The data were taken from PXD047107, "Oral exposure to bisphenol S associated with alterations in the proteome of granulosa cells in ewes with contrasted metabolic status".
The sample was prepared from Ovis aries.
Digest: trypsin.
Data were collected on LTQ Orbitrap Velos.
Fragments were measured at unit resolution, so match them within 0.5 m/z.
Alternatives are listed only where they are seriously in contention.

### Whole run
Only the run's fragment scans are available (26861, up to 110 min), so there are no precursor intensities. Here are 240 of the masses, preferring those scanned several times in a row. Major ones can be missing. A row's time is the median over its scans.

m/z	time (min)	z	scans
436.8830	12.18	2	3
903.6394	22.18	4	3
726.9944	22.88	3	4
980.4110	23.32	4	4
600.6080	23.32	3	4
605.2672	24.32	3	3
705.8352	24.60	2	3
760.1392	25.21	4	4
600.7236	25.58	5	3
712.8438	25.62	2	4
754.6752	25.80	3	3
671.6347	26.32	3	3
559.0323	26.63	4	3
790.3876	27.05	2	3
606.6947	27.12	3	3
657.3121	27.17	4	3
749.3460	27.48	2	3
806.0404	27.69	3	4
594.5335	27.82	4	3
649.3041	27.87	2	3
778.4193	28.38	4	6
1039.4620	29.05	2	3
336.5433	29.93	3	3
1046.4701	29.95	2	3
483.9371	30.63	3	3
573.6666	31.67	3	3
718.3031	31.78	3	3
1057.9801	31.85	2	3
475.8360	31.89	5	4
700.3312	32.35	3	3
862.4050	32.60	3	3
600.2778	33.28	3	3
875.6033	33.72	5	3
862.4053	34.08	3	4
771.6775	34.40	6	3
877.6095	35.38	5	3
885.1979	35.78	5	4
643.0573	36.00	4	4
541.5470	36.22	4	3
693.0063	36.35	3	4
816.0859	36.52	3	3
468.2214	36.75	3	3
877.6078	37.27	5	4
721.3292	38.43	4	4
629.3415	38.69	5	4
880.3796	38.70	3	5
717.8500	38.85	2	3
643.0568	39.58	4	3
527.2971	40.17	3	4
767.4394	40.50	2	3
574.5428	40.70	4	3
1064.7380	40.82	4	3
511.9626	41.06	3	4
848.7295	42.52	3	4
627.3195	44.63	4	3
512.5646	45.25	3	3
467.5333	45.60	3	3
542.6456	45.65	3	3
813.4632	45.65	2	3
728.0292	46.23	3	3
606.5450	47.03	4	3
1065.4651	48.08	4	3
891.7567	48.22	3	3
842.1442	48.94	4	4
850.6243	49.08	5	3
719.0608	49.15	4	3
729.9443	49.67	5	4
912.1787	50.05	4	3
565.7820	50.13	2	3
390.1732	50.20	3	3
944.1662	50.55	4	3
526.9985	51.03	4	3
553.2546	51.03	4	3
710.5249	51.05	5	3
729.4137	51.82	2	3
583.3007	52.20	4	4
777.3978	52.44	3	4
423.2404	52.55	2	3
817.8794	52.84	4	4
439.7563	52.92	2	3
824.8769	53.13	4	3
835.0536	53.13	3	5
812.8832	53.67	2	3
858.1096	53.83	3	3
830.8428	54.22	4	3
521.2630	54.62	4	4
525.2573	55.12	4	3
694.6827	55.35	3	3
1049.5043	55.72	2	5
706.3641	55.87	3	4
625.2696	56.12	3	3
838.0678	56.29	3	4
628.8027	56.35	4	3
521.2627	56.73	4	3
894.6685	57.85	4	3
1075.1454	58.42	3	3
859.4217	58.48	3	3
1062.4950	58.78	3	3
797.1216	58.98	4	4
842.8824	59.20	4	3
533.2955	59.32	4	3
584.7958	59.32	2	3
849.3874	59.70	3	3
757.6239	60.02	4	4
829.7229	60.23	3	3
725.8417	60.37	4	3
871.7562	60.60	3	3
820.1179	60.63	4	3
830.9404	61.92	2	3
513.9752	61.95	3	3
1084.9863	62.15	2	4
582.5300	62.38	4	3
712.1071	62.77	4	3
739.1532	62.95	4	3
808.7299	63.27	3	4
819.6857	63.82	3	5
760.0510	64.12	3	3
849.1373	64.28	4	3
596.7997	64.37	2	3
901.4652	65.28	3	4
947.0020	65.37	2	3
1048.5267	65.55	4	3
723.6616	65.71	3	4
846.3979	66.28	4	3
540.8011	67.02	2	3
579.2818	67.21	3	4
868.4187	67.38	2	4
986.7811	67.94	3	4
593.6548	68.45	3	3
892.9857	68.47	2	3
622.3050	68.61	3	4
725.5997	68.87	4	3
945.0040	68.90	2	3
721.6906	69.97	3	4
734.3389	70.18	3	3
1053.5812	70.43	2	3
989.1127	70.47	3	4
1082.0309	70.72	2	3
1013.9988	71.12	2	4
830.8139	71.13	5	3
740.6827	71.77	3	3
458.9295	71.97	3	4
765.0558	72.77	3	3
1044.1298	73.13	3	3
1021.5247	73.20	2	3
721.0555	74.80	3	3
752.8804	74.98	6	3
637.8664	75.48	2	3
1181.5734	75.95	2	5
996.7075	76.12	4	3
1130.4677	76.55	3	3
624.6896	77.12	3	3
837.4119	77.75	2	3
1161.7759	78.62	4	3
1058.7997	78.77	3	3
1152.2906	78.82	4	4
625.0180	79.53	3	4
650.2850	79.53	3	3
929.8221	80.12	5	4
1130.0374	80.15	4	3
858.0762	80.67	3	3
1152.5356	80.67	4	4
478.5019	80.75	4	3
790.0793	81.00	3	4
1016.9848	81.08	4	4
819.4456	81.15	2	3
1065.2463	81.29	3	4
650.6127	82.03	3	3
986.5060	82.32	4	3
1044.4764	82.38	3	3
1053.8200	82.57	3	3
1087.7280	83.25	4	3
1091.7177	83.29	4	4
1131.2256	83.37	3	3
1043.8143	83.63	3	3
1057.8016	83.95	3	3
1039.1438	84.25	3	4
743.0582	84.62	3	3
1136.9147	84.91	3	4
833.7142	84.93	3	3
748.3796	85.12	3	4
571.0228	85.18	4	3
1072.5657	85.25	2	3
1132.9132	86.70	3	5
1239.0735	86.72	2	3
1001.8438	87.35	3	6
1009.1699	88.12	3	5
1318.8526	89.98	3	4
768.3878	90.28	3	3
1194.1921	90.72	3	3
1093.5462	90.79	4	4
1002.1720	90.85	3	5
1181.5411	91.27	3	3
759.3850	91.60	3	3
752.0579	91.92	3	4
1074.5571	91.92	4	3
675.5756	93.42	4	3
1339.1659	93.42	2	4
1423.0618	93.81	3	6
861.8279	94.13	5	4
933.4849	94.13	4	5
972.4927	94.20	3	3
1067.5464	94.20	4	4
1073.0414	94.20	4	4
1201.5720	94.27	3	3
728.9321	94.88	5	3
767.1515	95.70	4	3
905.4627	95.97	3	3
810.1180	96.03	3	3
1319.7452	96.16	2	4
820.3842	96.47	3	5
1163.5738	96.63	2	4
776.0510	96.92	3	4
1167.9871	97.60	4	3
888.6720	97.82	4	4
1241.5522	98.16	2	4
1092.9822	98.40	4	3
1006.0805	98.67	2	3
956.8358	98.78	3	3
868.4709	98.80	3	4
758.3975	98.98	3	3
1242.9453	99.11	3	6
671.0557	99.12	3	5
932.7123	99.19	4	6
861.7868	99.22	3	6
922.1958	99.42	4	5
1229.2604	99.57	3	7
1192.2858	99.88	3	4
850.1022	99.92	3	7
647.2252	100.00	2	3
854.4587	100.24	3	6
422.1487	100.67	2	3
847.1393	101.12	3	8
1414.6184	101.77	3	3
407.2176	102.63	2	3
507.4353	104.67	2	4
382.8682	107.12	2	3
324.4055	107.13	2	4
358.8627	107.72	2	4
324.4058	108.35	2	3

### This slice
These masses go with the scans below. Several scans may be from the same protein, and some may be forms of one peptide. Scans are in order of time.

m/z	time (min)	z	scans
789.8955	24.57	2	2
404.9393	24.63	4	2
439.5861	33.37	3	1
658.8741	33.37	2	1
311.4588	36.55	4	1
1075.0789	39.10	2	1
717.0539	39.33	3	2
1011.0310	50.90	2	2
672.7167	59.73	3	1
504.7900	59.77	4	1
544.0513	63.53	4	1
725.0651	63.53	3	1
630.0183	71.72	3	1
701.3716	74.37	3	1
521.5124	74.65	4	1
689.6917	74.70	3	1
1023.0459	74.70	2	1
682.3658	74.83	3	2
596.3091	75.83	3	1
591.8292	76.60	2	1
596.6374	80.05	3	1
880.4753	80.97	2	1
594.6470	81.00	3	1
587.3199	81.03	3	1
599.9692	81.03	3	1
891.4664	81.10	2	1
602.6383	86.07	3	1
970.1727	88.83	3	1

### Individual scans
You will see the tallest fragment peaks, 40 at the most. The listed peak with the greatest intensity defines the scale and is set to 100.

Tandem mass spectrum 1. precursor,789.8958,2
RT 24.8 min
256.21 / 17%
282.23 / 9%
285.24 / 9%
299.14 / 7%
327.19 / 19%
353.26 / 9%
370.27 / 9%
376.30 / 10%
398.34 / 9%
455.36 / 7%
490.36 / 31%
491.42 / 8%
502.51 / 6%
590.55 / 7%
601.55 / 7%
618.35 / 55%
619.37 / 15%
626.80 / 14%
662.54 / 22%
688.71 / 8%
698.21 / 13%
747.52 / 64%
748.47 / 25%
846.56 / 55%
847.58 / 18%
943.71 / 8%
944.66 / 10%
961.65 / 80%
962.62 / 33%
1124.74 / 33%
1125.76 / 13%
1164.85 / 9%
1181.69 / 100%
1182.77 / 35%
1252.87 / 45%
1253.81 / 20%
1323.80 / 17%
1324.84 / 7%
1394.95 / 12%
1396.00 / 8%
Call: ALAAAGYDVEKNNSR
Confidence: 99%
Not ruled out: nothing close
Assigned peaks: 256.21 -> b3, 299.14 -> a4, 327.19 -> b4, 370.27 -> a5, 376.30 -> y3, 398.34 -> b5, 455.36 -> b6, 490.36 -> y4, 491.42 -> y4 13C, 590.55 -> a7, 618.35 -> y5 or b7, 626.80 -> y11 2+, 662.54 -> y12 2+, 698.21 -> y13 2+, 747.52 -> y6, 748.47 -> y6 13C, 846.56 -> y7, 847.58 -> y7 13C, 961.65 -> y8, 962.62 -> y8 13C, 1124.74 -> y9, 1125.76 -> y9 13C, 1181.69 -> y10, 1182.77 -> y10 13C, 1252.87 -> y11, 1253.81 -> y11 13C, 1323.80 -> y12, 1324.84 -> y12 13C, 1394.95 -> y13, 1396.00 -> y13 13C

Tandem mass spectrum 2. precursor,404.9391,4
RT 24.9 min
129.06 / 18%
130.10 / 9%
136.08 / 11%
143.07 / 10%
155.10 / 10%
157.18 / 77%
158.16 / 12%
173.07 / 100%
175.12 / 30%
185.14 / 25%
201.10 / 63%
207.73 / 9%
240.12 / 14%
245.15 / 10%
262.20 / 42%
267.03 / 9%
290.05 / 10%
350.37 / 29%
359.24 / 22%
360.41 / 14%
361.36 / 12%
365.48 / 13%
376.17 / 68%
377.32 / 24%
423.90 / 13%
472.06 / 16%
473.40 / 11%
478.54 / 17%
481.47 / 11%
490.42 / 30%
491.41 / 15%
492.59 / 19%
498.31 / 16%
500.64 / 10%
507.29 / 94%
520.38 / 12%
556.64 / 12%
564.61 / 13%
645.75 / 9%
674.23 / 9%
Relative to scan 1, this peptide measures about 37.95 Da heavier. The peaks in common include scan 1's y3 and y4. Shifted by that mass, divided by the ion's charge: scan 1's y11 2+ to 645.75.
Call: ALAAAGYDVEKNNSR plus a calcium ion in place of two protons (+37.947 Da), site not determined
Confidence: 90%
Not ruled out: nothing close
Assigned peaks: 136.08 -> immonium Y, 157.18 -> a2, 175.12 -> y1, 185.14 -> b2, 245.15 -> y2-NH3, 262.20 -> y2, 376.17 -> y3, 377.32 -> y3 13C, 423.90 -> y7 2+, 490.42 -> y4, 564.61 -> b11 2+, 645.75 -> y11 2+

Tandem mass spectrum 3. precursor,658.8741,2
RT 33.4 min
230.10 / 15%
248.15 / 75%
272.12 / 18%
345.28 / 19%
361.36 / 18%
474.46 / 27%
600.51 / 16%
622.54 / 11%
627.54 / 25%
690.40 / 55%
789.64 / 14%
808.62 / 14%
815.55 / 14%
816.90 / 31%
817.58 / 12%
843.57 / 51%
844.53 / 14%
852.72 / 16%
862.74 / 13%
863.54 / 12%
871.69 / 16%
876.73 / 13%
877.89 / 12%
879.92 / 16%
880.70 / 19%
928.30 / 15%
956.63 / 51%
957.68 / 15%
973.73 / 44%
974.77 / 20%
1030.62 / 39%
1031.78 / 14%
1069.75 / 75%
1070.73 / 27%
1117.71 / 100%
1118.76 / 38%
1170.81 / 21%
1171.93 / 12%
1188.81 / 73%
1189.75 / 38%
Call: KASGPSVSELITK
Confidence: 99%
Not ruled out: nothing close
Assigned peaks: 248.15 -> y2, 361.36 -> y3, 474.46 -> y4, 627.54 -> b7, 690.40 -> y6, 789.64 -> y7, 815.55 -> a9, 843.57 -> b9, 844.53 -> b9 13C, 876.73 -> y8, 956.63 -> b10, 957.68 -> b10 13C, 973.73 -> y9, 974.77 -> y9 13C, 1030.62 -> y10, 1031.78 -> y10 13C, 1069.75 -> b11, 1070.73 -> b11 13C, 1117.71 -> y11, 1118.76 -> y11 13C, 1170.81 -> b12, 1171.93 -> b12 13C, 1188.81 -> y12, 1189.75 -> y12 13C

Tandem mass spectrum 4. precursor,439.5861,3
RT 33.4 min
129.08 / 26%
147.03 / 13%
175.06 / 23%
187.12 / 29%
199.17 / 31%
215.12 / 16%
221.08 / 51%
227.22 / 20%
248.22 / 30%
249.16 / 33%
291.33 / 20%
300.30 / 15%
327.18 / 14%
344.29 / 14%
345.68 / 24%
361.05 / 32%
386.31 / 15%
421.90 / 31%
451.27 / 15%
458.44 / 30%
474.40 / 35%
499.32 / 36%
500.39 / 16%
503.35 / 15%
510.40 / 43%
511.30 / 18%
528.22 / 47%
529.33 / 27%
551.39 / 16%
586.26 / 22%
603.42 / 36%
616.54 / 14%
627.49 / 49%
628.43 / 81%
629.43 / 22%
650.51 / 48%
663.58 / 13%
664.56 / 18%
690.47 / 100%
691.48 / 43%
The same neutral mass as scan 3, at another charge and at about the same time. Shared peaks include scan 3's b7, y2, y4 and y6.
Call: KASGPSVSELITK
Confidence: 99%
Not ruled out: nothing close
Assigned peaks: 147.03 -> y1, 221.08 -> b5 2+, 248.22 -> y2, 327.18 -> b4-NH3, 344.29 -> b4, 345.68 -> y6 2+, 386.31 -> y7-H2O 2+, 474.40 -> y4, 528.22 -> b6, 603.42 -> y5, 627.49 -> b7, 690.47 -> y6, 691.48 -> y6 13C

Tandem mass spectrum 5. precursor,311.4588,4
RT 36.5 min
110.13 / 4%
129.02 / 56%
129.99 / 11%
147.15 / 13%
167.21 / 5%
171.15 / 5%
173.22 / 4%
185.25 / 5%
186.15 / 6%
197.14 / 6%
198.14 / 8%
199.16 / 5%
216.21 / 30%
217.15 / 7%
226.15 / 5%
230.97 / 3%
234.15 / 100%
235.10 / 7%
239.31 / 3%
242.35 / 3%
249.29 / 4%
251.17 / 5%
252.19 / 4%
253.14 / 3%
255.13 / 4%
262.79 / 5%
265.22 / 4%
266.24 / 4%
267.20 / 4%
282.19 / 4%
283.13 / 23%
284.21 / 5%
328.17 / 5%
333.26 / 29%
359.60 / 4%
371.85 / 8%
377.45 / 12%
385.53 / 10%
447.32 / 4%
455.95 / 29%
Call: [Carbamidomethyl]-IKLGLKSLVSK
Confidence: 75%
Not ruled out: IKLGLK[Carbamidomethyl]SLVSK, probability 5%; IK[Carbamidomethyl]LGLKSLVSK, probability 5%
Assigned peaks, taking the likeliest candidate: 129.02 -> y1-H2O, 147.15 -> y1, 171.15 -> b1, 216.21 -> y2-H2O, 234.15 -> y2, 283.13 -> b5-H2O 2+ or b5-NH3 2+, 333.26 -> y3, 455.95 -> b8 2+

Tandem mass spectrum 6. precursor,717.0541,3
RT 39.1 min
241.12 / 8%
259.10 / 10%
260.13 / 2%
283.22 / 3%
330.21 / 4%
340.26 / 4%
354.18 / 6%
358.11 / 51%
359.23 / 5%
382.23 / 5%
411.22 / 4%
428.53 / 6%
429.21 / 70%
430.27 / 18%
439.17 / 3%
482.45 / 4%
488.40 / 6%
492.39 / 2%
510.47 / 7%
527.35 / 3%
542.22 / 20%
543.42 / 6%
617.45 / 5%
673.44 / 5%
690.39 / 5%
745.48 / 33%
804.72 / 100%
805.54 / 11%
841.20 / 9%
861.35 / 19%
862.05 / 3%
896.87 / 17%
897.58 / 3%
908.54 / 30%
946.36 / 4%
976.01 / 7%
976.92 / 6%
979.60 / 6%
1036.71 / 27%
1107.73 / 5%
Call: [Acetyl]-SEVALPAPAASTAPEKPSAGKK
Confidence: 60%
Not ruled out: something else, probability 40%
Assigned peaks: 241.12 -> b2-H2O, 259.10 -> b2, 330.21 -> a3, 340.26 -> b3-H2O, 358.11 -> b3, 359.23 -> b3 13C, 411.22 -> b4-H2O, 429.21 -> b4, 430.27 -> b4 13C, 542.22 -> b5, 543.42 -> b5 13C, 804.72 -> y17 2+, 861.35 -> y18 2+, 896.87 -> y19 2+, 946.36 -> y20 2+, 1036.71 -> b11

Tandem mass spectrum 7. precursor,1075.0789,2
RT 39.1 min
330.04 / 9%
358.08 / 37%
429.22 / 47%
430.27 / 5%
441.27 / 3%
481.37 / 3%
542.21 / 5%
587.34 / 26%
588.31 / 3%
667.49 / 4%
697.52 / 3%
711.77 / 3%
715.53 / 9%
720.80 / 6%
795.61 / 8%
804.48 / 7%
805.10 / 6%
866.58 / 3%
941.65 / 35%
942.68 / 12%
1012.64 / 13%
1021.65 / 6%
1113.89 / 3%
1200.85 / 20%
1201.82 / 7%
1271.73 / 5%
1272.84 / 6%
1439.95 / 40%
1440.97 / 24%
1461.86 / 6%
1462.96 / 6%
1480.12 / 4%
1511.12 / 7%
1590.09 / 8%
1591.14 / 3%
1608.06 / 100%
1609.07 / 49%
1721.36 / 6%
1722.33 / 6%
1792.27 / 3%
Call: [Acetyl]-SEVALPAPAASTAPEKPSAGKK
Confidence: 99%
Not ruled out: nothing close
Assigned peaks: 330.04 -> a3, 358.08 -> b3, 429.22 -> b4, 430.27 -> b4 13C, 542.21 -> b5, 587.34 -> y6, 588.31 -> y6 13C, 697.52 -> y7-H2O, 715.53 -> y7, 720.80 -> y15 2+, 795.61 -> y17-H2O 2+, 804.48 -> y17 2+, 941.65 -> y9, 942.68 -> y9 13C, 1012.64 -> y10, 1113.89 -> y11, 1200.85 -> y12, 1201.82 -> y12 13C, 1271.73 -> y13, 1439.95 -> y15, 1440.97 -> y15 13C, 1511.12 -> y16, 1590.09 -> y17-H2O, 1591.14 -> y17-H2O 13C, 1608.06 -> y17, 1609.07 -> y17 13C, 1792.27 -> y19

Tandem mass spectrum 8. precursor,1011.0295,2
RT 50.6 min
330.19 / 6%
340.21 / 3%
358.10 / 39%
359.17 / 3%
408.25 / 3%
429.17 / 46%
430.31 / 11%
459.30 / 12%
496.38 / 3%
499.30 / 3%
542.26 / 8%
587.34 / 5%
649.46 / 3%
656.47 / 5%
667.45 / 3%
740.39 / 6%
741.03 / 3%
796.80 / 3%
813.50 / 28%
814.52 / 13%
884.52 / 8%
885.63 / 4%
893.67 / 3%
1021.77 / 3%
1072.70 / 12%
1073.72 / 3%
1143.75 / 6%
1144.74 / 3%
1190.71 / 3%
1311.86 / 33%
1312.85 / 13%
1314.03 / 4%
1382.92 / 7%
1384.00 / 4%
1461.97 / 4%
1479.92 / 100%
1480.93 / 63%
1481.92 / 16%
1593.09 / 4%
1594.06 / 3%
Compared with scan 7, this peptide measures about 128.10 Da lighter. Recurring here: scan 7's b3, b4 and b5. Moved by the same mass: scan 7's y6 to 459.30 (y5 here), y7 to 587.34 (y6 here), y9 to 813.50 (y8 here), y10 to 884.52 (y9 here), y12 to 1072.70 (y11 here).
Call: [Acetyl]-SEVALPAPAASTAPEKPSAGK
Confidence: 99%
Not ruled out: nothing close
Assigned peaks: 330.19 -> a3, 340.21 -> b3-H2O, 358.10 -> b3, 359.17 -> b3 13C, 429.17 -> b4, 430.31 -> b4 13C, 459.30 -> y5, 542.26 -> b5, 587.34 -> y6, 656.47 -> y14 2+, 740.39 -> y16 2+, 813.50 -> y8, 814.52 -> y8 13C, 884.52 -> y9, 885.63 -> y9 13C, 1072.70 -> y11, 1073.72 -> y11 13C, 1143.75 -> y12, 1144.74 -> y12 13C, 1190.71 -> b13-H2O, 1311.86 -> y14, 1312.85 -> y14 13C, 1382.92 -> y15, 1384.00 -> y15 13C, 1461.97 -> y16-H2O, 1479.92 -> y16, 1480.93 -> y16 13C, 1593.09 -> y17, 1594.06 -> y17 13C

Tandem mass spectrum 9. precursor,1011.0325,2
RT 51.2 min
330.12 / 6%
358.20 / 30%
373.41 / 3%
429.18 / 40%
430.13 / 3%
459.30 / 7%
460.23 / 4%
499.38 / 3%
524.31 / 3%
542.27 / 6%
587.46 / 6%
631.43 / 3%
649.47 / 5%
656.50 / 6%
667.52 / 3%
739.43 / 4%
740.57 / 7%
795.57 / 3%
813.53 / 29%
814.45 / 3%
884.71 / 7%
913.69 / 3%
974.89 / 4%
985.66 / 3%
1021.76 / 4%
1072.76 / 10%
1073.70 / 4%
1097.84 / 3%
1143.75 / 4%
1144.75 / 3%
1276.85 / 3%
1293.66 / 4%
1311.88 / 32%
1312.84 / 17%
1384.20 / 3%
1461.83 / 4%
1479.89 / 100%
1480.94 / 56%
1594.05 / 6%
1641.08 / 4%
The same precursor as scan 8. Recurring here: that scan's y8, y9, y11, y12, y14, y14 2+, y16 and y16 2+.
Call: [Acetyl]-SEVALPAPAASTAPEKPSAGK
Confidence: 99%
Not ruled out: nothing close
Assigned peaks: 330.12 -> a3, 358.20 -> b3, 429.18 -> b4, 430.13 -> b4 13C, 459.30 -> y5, 524.31 -> b5-H2O, 542.27 -> b5, 587.46 -> y6, 656.50 -> y14 2+, 740.57 -> y16 2+, 795.57 -> y8-H2O, 813.53 -> y8, 814.45 -> y8 13C, 884.71 -> y9, 985.66 -> y10, 1072.76 -> y11, 1073.70 -> y11 13C, 1143.75 -> y12, 1144.75 -> y12 13C, 1293.66 -> y14-H2O, 1311.88 -> y14, 1312.84 -> y14 13C, 1461.83 -> y16-H2O, 1479.89 -> y16, 1480.94 -> y16 13C

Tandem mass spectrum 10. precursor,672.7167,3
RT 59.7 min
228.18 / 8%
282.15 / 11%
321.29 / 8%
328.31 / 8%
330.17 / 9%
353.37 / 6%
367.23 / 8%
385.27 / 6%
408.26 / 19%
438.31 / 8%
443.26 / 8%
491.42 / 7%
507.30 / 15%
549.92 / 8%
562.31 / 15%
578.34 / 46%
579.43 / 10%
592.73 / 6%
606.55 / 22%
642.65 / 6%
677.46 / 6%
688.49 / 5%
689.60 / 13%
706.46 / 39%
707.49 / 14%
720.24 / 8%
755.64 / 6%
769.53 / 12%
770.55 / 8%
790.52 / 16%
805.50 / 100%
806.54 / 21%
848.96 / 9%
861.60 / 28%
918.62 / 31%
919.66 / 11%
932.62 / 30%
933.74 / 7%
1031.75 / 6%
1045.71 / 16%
Call: KKTAGPSVSELIVQAVSSSK
Confidence: 90%
Not ruled out: nothing close
Assigned peaks: 321.29 -> y3, 385.27 -> b8 2+, 408.26 -> y4, 507.30 -> y5, 549.92 -> b11 2+, 578.34 -> y6, 579.43 -> y6 13C, 606.55 -> b12 2+, 688.49 -> y7-H2O, 706.46 -> y7, 707.49 -> y7 13C, 720.24 -> b14 2+, 755.64 -> b15 2+, 769.53 -> b8, 805.50 -> y8, 806.54 -> y8 13C, 848.96 -> b17 2+, 918.62 -> y9, 919.66 -> y9 13C, 1031.75 -> y10

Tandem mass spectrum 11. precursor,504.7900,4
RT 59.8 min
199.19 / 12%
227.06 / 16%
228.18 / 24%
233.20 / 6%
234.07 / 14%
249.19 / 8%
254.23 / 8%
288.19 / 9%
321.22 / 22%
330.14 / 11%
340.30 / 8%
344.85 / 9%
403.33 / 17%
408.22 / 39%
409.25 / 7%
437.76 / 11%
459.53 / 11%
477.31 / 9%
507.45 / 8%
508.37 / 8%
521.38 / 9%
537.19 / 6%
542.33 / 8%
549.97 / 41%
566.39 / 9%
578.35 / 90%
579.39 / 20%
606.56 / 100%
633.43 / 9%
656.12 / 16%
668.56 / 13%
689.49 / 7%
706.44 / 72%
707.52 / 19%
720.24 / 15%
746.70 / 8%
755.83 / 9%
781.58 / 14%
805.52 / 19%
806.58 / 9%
The same neutral mass as scan 10, at another charge and at about the same time. The peaks in common include scan 10's b11 2+, b12 2+, b14 2+, y3, y4, y6, y7 and y8.
Call: KKTAGPSVSELIVQAVSSSK
Confidence: 90%
Not ruled out: nothing close
Assigned peaks: 234.07 -> y2, 254.23 -> y5 2+, 321.22 -> y3, 340.30 -> b3-H2O, 403.33 -> y8 2+, 408.22 -> y4, 409.25 -> y4 13C, 507.45 -> y5 or y10-H2O 2+, 537.19 -> b16 3+, 549.97 -> b11 2+, 566.39 -> b6-NH3 or b17 3+, 578.35 -> y6, 579.39 -> y6 13C, 606.56 -> b12 2+, 656.12 -> b13 2+, 689.49 -> y7-NH3, 706.44 -> y7, 707.52 -> y7 13C, 720.24 -> b14 2+, 746.70 -> b15-H2O 2+, 805.52 -> y8, 806.58 -> y8 13C

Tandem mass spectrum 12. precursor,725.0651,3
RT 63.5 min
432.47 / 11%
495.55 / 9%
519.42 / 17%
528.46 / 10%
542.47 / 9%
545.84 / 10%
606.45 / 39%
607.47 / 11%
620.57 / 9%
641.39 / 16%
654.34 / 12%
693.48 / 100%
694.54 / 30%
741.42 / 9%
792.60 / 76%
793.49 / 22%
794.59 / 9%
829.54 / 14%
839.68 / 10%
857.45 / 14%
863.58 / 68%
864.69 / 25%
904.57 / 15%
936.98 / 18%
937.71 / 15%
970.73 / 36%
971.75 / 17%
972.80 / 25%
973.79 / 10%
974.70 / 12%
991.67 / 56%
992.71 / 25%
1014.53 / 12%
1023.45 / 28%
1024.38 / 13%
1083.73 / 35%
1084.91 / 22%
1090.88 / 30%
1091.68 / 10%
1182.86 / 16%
Call: KTAGPSVSELIVQAVSSSKER
Confidence: 99%
Not ruled out: nothing close
Assigned peaks: 432.47 -> y3 or y8 2+, 519.42 -> y4, 542.47 -> b6 or b11 2+, 545.84 -> y10 2+, 606.45 -> y5, 607.47 -> y5 13C, 641.39 -> b7, 693.48 -> y6, 694.54 -> y6 13C, 792.60 -> y7, 793.49 -> y7 13C, 829.54 -> a9, 857.45 -> b9, 863.58 -> y8, 864.69 -> y8 13C, 936.98 -> y18 2+, 970.73 -> b10, 971.75 -> b10 13C, 972.80 -> y19 2+, 991.67 -> y9, 992.71 -> y9 13C, 1023.45 -> y20 2+, 1083.73 -> b11, 1084.91 -> b11 13C, 1182.86 -> b12

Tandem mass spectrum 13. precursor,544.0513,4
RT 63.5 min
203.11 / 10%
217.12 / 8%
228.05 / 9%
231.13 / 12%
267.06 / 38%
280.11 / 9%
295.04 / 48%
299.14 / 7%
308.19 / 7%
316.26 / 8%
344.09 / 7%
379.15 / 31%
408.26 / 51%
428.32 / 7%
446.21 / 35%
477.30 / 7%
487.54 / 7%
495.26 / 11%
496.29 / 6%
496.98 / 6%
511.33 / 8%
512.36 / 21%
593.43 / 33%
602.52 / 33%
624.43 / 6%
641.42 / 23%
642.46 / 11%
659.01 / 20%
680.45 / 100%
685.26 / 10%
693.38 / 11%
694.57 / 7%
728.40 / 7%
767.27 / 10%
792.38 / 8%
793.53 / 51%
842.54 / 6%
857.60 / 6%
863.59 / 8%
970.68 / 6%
Same neutral mass as scan 12, at another charge and at about the same time. The peaks in common include that scan's b7, b9, b10, y6, y7 and y8.
Call: KTAGPSVSELIVQAVSSSKER
Confidence: 99%
Not ruled out: nothing close
Assigned peaks: 217.12 -> y3 2+, 228.05 -> b5 2+, 602.52 -> y11 2+, 641.42 -> b7, 642.46 -> b7 13C, 659.01 -> y12 2+, 693.38 -> y6, 728.40 -> b8, 767.27 -> y14 2+, 792.38 -> y7, 857.60 -> b9, 863.59 -> y8, 970.68 -> b10

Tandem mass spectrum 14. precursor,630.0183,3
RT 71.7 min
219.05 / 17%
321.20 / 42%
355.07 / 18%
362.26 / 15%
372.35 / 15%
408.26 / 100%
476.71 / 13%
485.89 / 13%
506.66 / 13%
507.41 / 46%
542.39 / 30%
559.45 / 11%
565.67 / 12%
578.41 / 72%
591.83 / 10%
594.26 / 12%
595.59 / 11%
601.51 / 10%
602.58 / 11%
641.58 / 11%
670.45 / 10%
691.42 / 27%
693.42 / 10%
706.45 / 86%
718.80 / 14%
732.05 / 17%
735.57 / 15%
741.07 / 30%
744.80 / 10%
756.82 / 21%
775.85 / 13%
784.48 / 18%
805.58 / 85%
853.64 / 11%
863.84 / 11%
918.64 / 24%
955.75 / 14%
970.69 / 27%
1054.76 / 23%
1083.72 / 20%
Relative to scan 10, the neutral mass is about 128.10 Da lighter. Recurring here: that scan's y3, y4, y5, y6, y7, y8 and y9. Shifted by that mass, divided by the ion's charge: scan 10's b8 to 641.58 (b7 here), b11 2+ to 485.89 (b10 2+ here), b15 2+ to 691.42 (b14 2+ here), b17 2+ to 784.48 (b16 2+ here).
Call: KTAGPSVSELIVQAVSSSK
Confidence: 99%
Not ruled out: nothing close
Assigned peaks: 321.20 -> y3, 408.26 -> y4, 485.89 -> b10 2+, 507.41 -> y5, 542.39 -> b6, 578.41 -> y6, 591.83 -> b12 2+, 641.58 -> b7, 691.42 -> b14 2+, 706.45 -> y7, 732.05 -> b15-H2O 2+, 741.07 -> b15 2+, 784.48 -> b16 2+, 805.58 -> y8, 918.64 -> y9, 970.69 -> b10, 1083.72 -> b11

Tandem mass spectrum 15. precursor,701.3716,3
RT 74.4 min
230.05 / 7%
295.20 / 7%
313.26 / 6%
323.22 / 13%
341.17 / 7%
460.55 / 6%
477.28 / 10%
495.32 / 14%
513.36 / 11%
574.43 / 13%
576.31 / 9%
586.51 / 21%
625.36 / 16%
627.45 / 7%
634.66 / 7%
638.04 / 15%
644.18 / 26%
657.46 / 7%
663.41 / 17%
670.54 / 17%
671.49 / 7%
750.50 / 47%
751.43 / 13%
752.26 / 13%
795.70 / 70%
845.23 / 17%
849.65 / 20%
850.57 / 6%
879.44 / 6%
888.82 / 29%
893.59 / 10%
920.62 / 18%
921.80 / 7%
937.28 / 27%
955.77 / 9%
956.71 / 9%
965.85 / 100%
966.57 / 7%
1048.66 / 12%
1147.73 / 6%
Call: TAGPSVSELIVQAVSSSK[Carbamidomethyl]ER
Confidence: 60%
Not ruled out: TAGPSVSELIVQAVSSSKE[Carbamidomethyl]R, probability 10%; something else, probability 30%
Assigned peaks, taking the likeliest candidate: 495.32 -> b6-H2O, 513.36 -> b6, 574.43 -> y10 2+, 576.31 -> y4, 625.36 -> y17 3+, 627.45 -> b13 2+, 644.18 -> y18 3+, 663.41 -> y5, 750.50 -> y6, 751.43 -> y6 13C, 752.26 -> y13 2+, 795.70 -> y14 2+, 845.23 -> y15 2+, 849.65 -> y7, 850.57 -> y7 13C, 888.82 -> y16 2+, 920.62 -> y8, 921.80 -> y8 13C, 937.28 -> y17 2+, 955.77 -> b19-H2O 2+ or b10, 965.85 -> y18 2+, 1048.66 -> y9, 1147.73 -> y10

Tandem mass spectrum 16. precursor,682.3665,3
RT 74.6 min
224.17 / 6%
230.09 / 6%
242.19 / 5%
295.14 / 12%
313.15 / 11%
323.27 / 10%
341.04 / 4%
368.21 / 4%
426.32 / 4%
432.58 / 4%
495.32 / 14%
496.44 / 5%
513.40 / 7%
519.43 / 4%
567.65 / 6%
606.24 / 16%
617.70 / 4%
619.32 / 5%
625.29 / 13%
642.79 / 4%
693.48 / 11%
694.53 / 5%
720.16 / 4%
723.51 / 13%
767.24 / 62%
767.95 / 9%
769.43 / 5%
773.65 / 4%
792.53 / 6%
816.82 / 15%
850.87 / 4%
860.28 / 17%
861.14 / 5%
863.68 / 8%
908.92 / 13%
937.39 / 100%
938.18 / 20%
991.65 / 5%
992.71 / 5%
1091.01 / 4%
Compared with scan 12, this peptide measures about 128.10 Da lighter. Recurring here: that scan's y4, y6, y7, y8, y9 and y18 2+. Shifted by that mass, divided by the ion's charge: that scan's b7 to 513.40 (b6 here), y19 2+ to 908.92 (y17 2+ here).
Call: TAGPSVSELIVQAVSSSKER
Confidence: 99%
Not ruled out: nothing close
Assigned peaks: 230.09 -> b3, 495.32 -> b6-H2O, 513.40 -> b6, 519.43 -> y4, 606.24 -> y17 3+ or y5, 625.29 -> y18 3+, 693.48 -> y6, 694.53 -> y6 13C, 723.51 -> y13 2+, 767.24 -> y14 2+, 792.53 -> y7, 816.82 -> y15 2+, 860.28 -> y16 2+, 863.68 -> y8, 908.92 -> y17 2+, 937.39 -> y18 2+, 991.65 -> y9

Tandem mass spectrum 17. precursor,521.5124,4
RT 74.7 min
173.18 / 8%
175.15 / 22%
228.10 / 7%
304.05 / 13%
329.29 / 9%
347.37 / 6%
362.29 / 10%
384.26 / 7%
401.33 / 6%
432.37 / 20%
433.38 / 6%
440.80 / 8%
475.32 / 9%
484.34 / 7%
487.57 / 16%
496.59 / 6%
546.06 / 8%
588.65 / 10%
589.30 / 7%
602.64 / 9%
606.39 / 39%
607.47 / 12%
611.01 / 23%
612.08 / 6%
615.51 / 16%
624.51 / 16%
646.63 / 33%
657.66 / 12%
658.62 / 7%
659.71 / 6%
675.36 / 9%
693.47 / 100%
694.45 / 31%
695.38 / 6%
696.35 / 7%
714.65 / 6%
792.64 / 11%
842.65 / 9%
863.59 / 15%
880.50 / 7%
Relative to scan 16, this peptide measures about 37.94 Da heavier. Recurring here: that scan's y6, y7 and y8.
Call: TAGPSVSELIVQAVSSSKER with a calcium ion in place of two protons (+37.947 Da); the site is not settled
Confidence: 90%
Not ruled out: nothing close
Assigned peaks: 173.18 -> b2, 175.15 -> y1, 304.05 -> y5 2+, 347.37 -> y6 2+, 384.26 -> b8 2+, 432.37 -> y3, 433.38 -> y3 13C, 440.80 -> b9 2+, 496.59 -> y9 2+, 546.06 -> y10 2+, 589.30 -> y5-NH3, 602.64 -> y11 2+, 606.39 -> y5, 607.47 -> y5 13C, 611.01 -> b12 2+, 646.63 -> b13 2+, 675.36 -> y6-H2O, 693.47 -> y6, 694.45 -> y6 13C, 792.64 -> y7, 863.59 -> y8, 880.50 -> b9

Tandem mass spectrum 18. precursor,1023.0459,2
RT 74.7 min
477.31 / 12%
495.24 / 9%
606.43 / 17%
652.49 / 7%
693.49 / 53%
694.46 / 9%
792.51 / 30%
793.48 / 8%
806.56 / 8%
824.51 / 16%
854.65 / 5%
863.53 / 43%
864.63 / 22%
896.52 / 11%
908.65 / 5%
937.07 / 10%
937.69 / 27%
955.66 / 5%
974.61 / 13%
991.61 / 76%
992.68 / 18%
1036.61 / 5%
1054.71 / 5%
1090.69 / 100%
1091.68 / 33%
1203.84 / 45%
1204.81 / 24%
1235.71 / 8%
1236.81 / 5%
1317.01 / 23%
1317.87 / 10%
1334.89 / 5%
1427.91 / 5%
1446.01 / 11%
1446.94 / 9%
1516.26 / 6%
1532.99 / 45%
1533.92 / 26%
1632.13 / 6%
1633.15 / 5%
Same neutral mass as scan 16, at another charge and at about the same time. Recurring here: scan 16's y6, y7, y8, y9, y17 2+ and y18 2+.
Call: TAGPSVSELIVQAVSSSKER
Confidence: 99%
Not ruled out: nothing close
Assigned peaks: 495.24 -> b6-H2O, 606.43 -> y5, 693.49 -> y6, 694.46 -> y6 13C, 792.51 -> y7, 793.48 -> y7 13C, 824.51 -> b9-H2O, 863.53 -> y8, 864.63 -> y8 13C, 908.65 -> y17 2+, 937.07 -> y18 2+, 955.66 -> b10, 974.61 -> y9-NH3, 991.61 -> y9, 992.68 -> y9 13C, 1036.61 -> b11-H2O, 1054.71 -> b11, 1090.69 -> y10, 1091.68 -> y10 13C, 1203.84 -> y11, 1204.81 -> y11 13C, 1235.71 -> b13-H2O, 1317.01 -> y12, 1317.87 -> y12 13C, 1334.89 -> b14-H2O, 1427.91 -> y13-H2O, 1446.01 -> y13, 1446.94 -> y13 13C, 1532.99 -> y14, 1533.92 -> y14 13C, 1632.13 -> y15, 1633.15 -> y15 13C

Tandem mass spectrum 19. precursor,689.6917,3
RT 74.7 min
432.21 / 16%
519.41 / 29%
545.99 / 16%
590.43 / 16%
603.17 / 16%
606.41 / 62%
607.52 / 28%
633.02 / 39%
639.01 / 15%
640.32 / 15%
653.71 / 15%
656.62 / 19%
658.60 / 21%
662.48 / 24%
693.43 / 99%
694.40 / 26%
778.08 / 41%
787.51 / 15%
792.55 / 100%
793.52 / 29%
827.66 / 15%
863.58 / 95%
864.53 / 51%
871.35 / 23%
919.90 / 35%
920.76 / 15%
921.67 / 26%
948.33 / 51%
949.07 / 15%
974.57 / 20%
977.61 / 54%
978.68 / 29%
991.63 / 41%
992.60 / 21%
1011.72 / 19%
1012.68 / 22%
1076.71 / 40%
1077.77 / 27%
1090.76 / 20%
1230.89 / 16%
Relative to scan 16, this peptide measures about 21.98 Da heavier. Recurring here: scan 16's y4, y6, y7, y8 and y9. Moved by the same mass, divided by the ion's charge: scan 16's y14 2+ to 778.08, y15 2+ to 827.66, y16 2+ to 871.35, y17 2+ to 919.90, y18 2+ to 948.33.
Call: TAGPSVSELIVQAVSSSKER plus a sodium ion in place of a proton (+21.982 Da), site not determined
Confidence: 90%
Not ruled out: nothing close
Assigned peaks: 519.41 -> y4, 545.99 -> y10 2+, 603.17 -> b12 2+, 606.41 -> y5, 607.52 -> y5 13C, 693.43 -> y6, 694.40 -> y6 13C, 778.08 -> y14 2+, 792.55 -> y7, 793.52 -> y7 13C, 827.66 -> y15 2+, 863.58 -> y8, 871.35 -> y16 2+, 919.90 -> y17 2+, 948.33 -> y18 2+, 974.57 -> y9-NH3 or y19-H2O 2+, 977.61 -> b10, 978.68 -> b10 13C, 991.63 -> y9, 992.60 -> y9 13C, 1076.71 -> b11, 1077.77 -> b11 13C, 1090.76 -> y10

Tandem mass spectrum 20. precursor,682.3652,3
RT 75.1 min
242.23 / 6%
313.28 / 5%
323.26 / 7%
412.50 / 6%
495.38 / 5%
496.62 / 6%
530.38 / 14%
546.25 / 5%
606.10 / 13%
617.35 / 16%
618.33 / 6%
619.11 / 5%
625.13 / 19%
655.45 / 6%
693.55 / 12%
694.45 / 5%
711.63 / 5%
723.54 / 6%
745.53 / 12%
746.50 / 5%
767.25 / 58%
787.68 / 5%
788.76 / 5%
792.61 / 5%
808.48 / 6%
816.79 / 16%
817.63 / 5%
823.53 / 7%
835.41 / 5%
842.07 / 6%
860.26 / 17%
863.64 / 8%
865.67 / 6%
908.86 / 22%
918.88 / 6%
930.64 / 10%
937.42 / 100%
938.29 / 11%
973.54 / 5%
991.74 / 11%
Same neutral mass as scan 18, at another charge and at about the same time. The peaks in common include that scan's y6, y7, y8, y9, y17 2+ and y18 2+.
Call: TAGPSVSELIVQAVSSSKER
Confidence: 99%
Not ruled out: nothing close
Assigned peaks: 495.38 -> b6-H2O, 546.25 -> y10 2+, 625.13 -> y18 3+, 693.55 -> y6, 694.45 -> y6 13C, 723.54 -> y13 2+, 767.25 -> y14 2+, 792.61 -> y7, 816.79 -> y15 2+, 860.26 -> y16 2+, 863.64 -> y8, 908.86 -> y17 2+, 937.42 -> y18 2+, 991.74 -> y9

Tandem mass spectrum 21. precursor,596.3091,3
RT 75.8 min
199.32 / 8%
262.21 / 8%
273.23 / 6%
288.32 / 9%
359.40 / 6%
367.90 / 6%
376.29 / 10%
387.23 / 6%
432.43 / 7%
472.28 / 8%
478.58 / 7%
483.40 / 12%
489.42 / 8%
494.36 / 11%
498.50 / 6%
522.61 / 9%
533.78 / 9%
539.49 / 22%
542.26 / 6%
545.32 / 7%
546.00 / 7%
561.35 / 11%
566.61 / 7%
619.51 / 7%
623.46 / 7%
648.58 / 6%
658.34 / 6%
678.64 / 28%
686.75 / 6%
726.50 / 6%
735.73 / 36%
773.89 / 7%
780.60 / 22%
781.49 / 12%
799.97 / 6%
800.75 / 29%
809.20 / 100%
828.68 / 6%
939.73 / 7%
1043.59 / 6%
Call: GIFNGFSVTLKEDGFR
Confidence: 99%
Not ruled out: nothing close
Assigned peaks: 376.29 -> y6 2+, 432.43 -> b4, 472.28 -> b5-NH3, 483.40 -> y8 2+, 489.42 -> b5, 494.36 -> y4, 619.51 -> b6-NH3, 623.46 -> y5, 678.64 -> y12 2+, 726.50 -> y13-H2O 2+, 735.73 -> y13 2+, 809.20 -> y14 2+

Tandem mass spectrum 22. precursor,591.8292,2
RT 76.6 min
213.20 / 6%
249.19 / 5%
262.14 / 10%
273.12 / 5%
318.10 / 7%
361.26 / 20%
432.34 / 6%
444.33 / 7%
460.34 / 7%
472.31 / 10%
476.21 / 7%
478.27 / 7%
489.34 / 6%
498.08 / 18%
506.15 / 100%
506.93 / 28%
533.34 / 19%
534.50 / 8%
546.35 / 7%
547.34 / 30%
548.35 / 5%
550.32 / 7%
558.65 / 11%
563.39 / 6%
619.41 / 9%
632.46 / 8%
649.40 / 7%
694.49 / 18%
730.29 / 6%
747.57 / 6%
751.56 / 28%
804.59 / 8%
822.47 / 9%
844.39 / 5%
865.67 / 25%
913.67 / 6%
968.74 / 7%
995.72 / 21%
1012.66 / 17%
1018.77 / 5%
Call: GIFNGFSVTLK
Confidence: 99%
Not ruled out: nothing close
Assigned peaks: 318.10 -> b3, 361.26 -> y3, 432.34 -> b4, 460.34 -> y4, 472.31 -> b5-NH3, 489.34 -> b5, 498.08 -> y9-H2O 2+, 547.34 -> y5, 548.35 -> y5 13C, 563.39 -> y10 2+, 619.41 -> b6-NH3, 694.49 -> y6, 751.56 -> y7, 804.59 -> b8-H2O, 822.47 -> b8, 865.67 -> y8, 1012.66 -> y9, 1018.77 -> b10-H2O

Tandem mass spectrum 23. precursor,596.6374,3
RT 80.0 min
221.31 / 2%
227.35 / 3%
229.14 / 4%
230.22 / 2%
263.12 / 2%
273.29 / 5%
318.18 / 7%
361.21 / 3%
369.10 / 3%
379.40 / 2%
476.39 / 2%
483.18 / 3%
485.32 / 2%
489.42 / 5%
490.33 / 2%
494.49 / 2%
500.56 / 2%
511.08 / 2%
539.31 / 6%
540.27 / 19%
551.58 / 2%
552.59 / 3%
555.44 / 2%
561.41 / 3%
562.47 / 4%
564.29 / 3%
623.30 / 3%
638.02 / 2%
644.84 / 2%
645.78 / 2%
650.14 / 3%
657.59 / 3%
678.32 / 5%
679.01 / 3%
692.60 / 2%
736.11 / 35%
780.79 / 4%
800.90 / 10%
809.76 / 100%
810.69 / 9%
Compared with scan 21, this peptide measures about 0.98 Da heavier. The peaks in common include scan 21's y5, y12 2+ and y13 2+.
Call: GIFN[Deamidated]GFSVTLKEDGFR
Confidence: 95%
Not ruled out: nothing close
Assigned peaks: 318.18 -> b3, 361.21 -> y3-H2O, 540.27 -> y14 3+, 623.30 -> y5, 678.32 -> y12 2+, 736.11 -> y13 2+, 809.76 -> y14 2+

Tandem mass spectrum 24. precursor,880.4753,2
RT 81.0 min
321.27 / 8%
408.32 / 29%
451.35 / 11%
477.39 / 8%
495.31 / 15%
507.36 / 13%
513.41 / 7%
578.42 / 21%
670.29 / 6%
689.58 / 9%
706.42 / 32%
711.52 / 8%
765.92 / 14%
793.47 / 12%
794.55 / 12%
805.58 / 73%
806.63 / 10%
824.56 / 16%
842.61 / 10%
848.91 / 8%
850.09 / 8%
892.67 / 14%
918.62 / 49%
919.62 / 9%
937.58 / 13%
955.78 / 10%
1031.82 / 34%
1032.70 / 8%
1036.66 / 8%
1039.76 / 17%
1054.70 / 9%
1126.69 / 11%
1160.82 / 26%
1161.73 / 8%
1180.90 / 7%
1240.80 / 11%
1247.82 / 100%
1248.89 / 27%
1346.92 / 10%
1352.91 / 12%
Relative to scan 14, this peptide measures about 128.10 Da lighter. The peaks in common include that scan's y3, y4, y5, y6, y7, y8 and y9. Moved by the same mass: scan 14's b7 to 513.41 (b6 here), b10 to 842.61 (b9 here), b11 to 955.78 (b10 here).
Call: TAGPSVSELIVQAVSSSK
Confidence: 99%
Not ruled out: nothing close
Assigned peaks: 321.27 -> y3, 408.32 -> y4, 495.31 -> b6-H2O, 507.36 -> y5, 513.41 -> b6, 578.42 -> y6, 706.42 -> y7, 711.52 -> b8-H2O, 805.58 -> y8, 806.63 -> y8 13C, 824.56 -> b9-H2O, 842.61 -> b9, 918.62 -> y9, 919.62 -> y9 13C, 937.58 -> b10-H2O, 955.78 -> b10, 1031.82 -> y10, 1032.70 -> y10 13C, 1036.66 -> b11-H2O, 1054.70 -> b11, 1160.82 -> y11, 1161.73 -> y11 13C, 1247.82 -> y12, 1248.89 -> y12 13C, 1346.92 -> y13, 1352.91 -> b14

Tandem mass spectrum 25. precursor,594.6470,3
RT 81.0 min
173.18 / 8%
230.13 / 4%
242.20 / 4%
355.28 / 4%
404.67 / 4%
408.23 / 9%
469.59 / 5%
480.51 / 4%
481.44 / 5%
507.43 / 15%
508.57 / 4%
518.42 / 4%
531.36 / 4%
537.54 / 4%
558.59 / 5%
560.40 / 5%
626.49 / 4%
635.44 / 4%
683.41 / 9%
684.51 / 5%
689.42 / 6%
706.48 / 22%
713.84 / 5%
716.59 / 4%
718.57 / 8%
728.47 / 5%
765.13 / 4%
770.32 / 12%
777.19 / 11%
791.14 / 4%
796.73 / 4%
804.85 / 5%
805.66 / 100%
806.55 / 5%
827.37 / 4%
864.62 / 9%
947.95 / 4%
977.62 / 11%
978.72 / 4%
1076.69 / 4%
Compared with scan 24, the neutral mass is about 21.98 Da heavier. Shared peaks include that scan's y4, y5 and y7. Shifted by that mass: scan 24's b9 to 864.62, b10 to 977.62, b11 to 1076.69.
Call: TAGPSVSELIVQAVSSSK and a sodium ion in place of a proton (+21.982 Da), position not fixed by the fragments
Confidence: 90%
Not ruled out: nothing close
Assigned peaks: 173.18 -> b2, 230.13 -> b3, 408.23 -> y4, 480.51 -> b10-H2O 2+, 507.43 -> y5, 508.57 -> y5 13C, 560.40 -> y6-H2O, 626.49 -> y12-H2O 2+, 635.44 -> y12 2+, 689.42 -> y7-NH3, 706.48 -> y7, 728.47 -> y14 2+, 777.19 -> y15 2+, 805.66 -> y8 or y16 2+, 864.62 -> b9, 977.62 -> b10, 978.72 -> b10 13C, 1076.69 -> b11

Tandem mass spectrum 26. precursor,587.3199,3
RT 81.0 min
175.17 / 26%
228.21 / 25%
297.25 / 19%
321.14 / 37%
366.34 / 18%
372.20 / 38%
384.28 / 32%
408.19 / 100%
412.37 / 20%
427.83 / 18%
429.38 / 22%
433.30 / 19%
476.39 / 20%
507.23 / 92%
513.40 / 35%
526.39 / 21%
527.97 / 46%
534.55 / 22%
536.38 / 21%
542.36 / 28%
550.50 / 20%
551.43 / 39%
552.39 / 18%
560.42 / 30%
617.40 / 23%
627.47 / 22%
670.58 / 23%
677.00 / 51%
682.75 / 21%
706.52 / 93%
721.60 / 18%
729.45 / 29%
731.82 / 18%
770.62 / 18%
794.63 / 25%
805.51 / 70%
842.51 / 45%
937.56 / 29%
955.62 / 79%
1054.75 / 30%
Same neutral mass as scan 24, at another charge and at about the same time. Recurring here: scan 24's b9, b10, b11, y3, y4, y5, y7 and y8.
Call: TAGPSVSELIVQAVSSSK
Confidence: 99%
Not ruled out: nothing close
Assigned peaks: 321.14 -> y3, 408.19 -> y4, 507.23 -> y5, 513.40 -> b6, 527.97 -> b11 2+, 627.47 -> b13 2+, 677.00 -> b14 2+, 706.52 -> y7, 729.45 -> b8, 794.63 -> y16 2+, 805.51 -> y8, 842.51 -> b9, 937.56 -> b10-H2O, 955.62 -> b10, 1054.75 -> b11

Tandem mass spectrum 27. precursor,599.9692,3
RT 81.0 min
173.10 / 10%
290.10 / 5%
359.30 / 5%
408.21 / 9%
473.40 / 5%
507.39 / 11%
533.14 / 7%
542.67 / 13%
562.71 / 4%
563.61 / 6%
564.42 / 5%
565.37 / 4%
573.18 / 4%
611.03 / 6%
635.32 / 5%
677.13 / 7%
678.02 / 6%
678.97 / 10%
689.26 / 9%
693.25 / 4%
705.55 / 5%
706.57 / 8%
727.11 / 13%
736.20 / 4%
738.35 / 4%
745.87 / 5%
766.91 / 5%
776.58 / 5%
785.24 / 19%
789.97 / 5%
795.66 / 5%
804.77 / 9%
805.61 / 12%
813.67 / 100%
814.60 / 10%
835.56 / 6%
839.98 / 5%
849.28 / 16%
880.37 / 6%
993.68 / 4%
Against scan 26, the neutral mass is about 37.95 Da heavier. Shared peaks include that scan's y4, y5, y7 and y8. Moved by the same mass, divided by the ion's charge: scan 26's b9 to 880.37, b10 to 993.68, y16 2+ to 813.67.
Call: TAGPSVSELIVQAVSSSK, carrying a calcium ion in place of two protons (+37.947 Da) at an undetermined site
Confidence: 90%
Not ruled out: nothing close
Assigned peaks: 173.10 -> b2, 408.21 -> y4, 507.39 -> y5, 611.03 -> b12 2+, 689.26 -> y7-NH3, 706.57 -> y7, 785.24 -> y15 2+, 804.77 -> y16-H2O 2+ or y16-NH3 2+, 805.61 -> y8, 813.67 -> y16 2+, 839.98 -> y17-H2O 2+, 849.28 -> y17 2+, 880.37 -> b9, 993.68 -> b10

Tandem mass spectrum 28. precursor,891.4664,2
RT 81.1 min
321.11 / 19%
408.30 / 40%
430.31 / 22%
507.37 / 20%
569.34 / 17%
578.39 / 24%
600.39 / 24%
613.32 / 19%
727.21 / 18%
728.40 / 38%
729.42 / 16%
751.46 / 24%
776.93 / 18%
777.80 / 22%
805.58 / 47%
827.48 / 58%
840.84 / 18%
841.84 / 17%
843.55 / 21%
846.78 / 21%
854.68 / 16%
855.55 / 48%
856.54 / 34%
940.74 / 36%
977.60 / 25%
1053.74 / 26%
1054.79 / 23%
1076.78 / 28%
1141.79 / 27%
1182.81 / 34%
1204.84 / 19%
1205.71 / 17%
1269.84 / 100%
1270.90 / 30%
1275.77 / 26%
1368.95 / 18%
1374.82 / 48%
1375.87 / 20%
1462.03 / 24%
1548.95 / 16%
Call: none found

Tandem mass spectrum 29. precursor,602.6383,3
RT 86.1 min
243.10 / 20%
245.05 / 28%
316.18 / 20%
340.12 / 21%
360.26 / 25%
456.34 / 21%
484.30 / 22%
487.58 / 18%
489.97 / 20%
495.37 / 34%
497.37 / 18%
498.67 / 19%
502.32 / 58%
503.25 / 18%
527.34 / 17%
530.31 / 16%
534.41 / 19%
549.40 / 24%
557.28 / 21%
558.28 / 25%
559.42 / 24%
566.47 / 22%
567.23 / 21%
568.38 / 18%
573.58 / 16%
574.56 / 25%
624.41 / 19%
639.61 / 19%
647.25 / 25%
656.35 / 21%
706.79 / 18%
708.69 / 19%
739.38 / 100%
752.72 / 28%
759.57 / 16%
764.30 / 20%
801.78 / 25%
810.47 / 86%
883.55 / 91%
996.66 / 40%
Call: unidentified

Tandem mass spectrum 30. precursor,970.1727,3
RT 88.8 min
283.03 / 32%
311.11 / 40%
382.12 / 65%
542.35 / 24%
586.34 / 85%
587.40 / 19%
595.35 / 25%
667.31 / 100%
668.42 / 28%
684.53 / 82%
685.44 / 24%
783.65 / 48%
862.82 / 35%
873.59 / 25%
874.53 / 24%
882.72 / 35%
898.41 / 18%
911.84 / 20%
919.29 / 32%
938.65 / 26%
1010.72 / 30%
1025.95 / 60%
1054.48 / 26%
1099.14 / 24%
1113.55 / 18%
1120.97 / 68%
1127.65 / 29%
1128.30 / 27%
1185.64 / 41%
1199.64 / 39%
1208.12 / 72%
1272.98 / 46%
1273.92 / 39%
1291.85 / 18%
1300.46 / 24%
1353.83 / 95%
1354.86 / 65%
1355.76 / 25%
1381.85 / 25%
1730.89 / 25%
Call: FYALC[Carbamidomethyl]GFGGVLSC[Propionamide]GLTHTAVVPLDLVK
Confidence: 65%
Not ruled out: something else, probability 35%
Assigned peaks: 283.03 -> a2, 311.11 -> b2, 382.12 -> b3, 684.53 -> y6, 685.44 -> y6 13C, 783.65 -> y7, 862.82 -> y16 2+, 882.72 -> y8, 898.41 -> b8-H2O, 919.29 -> y17 2+, 1025.95 -> y20 2+, 1099.14 -> y21 2+, 1127.65 -> y22 2+, 1185.64 -> b11, 1208.12 -> y23 2+

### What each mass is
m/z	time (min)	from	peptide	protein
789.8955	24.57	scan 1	ALAAAGYDVEKNNSR	H1-1
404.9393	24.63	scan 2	ALAAAGYDVEKNNSR plus a calcium ion in place of two protons (+37.947 Da), site not determined	H1-1
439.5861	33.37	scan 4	KASGPSVSELITK	a variant or close relative of H1-1
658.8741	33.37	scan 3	KASGPSVSELITK	a variant or close relative of H1-1
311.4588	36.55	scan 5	[Carbamidomethyl]-IKLGLKSLVSK (site uncertain)	H1-1
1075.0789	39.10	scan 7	[Acetyl]-SEVALPAPAASTAPEKPSAGKK	H1-1
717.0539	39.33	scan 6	[Acetyl]-SEVALPAPAASTAPEKPSAGKK (uncertain)	H1-1, if the peptide is right
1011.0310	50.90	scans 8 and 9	[Acetyl]-SEVALPAPAASTAPEKPSAGK	H1-1
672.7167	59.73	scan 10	KKTAGPSVSELIVQAVSSSK	H1-1
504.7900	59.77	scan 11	KKTAGPSVSELIVQAVSSSK	H1-1
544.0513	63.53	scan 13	KTAGPSVSELIVQAVSSSKER	H1-1
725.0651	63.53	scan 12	KTAGPSVSELIVQAVSSSKER	H1-1
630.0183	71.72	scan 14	KTAGPSVSELIVQAVSSSK	H1-1
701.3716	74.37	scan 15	TAGPSVSELIVQAVSSSK[Carbamidomethyl]ER (uncertain)	H1-1, if the peptide is right
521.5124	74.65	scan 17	TAGPSVSELIVQAVSSSKER with a calcium ion in place of two protons (+37.947 Da); the site is not settled	H1-1
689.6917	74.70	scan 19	TAGPSVSELIVQAVSSSKER + a sodium ion in place of a proton (+21.982 Da) (site open)	H1-1
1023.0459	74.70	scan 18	TAGPSVSELIVQAVSSSKER	H1-1
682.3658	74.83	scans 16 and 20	TAGPSVSELIVQAVSSSKER	H1-1
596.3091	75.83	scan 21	GIFNGFSVTLKEDGFR	Solute carrier family 25 member 3 (A0A6P3CXB5)
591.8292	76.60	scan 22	GIFNGFSVTLK	Solute carrier family 25 member 3 (A0A6P3CXB5)
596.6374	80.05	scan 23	GIFN[Deamidated]GFSVTLKEDGFR	Solute carrier family 25 member 3 (A0A6P3CXB5)
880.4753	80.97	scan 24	TAGPSVSELIVQAVSSSK	H1-1
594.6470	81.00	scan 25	TAGPSVSELIVQAVSSSK, carrying a sodium ion in place of a proton (+21.982 Da) at an undetermined site	H1-1
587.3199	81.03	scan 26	TAGPSVSELIVQAVSSSK	H1-1
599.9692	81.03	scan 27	TAGPSVSELIVQAVSSSK, carrying a calcium ion in place of two protons (+37.947 Da) at an undetermined site	H1-1
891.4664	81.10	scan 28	no label	-
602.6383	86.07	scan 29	no label	-
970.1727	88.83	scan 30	FYALC[Carbamidomethyl]GFGGVLSC[Propionamide]GLTHTAVVPLDLVK (uncertain)	Solute carrier family 25 member 3 (A0A6P3CXB5), if the peptide is right

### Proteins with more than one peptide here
- Scans 1, 2, 3, 4, 5, 7, 8, 9, 10, 11, 12, 13, 14, 16, 17, 18, 19, 20, 24, 25, 26 and 27: 10 peptides of H1.1 linker histone, cluster member (H1-1, A0AC11D1V3) or of its close relatives. Scans 6 and 15 may belong here too.
- Scans 21, 22 and 23: 2 peptides of Solute carrier family 25 member 3 (JEQ12_014699, A0A6P3CXB5). These scans cover residues 101-116 of its 361 residues. Scan 30 may belong here too.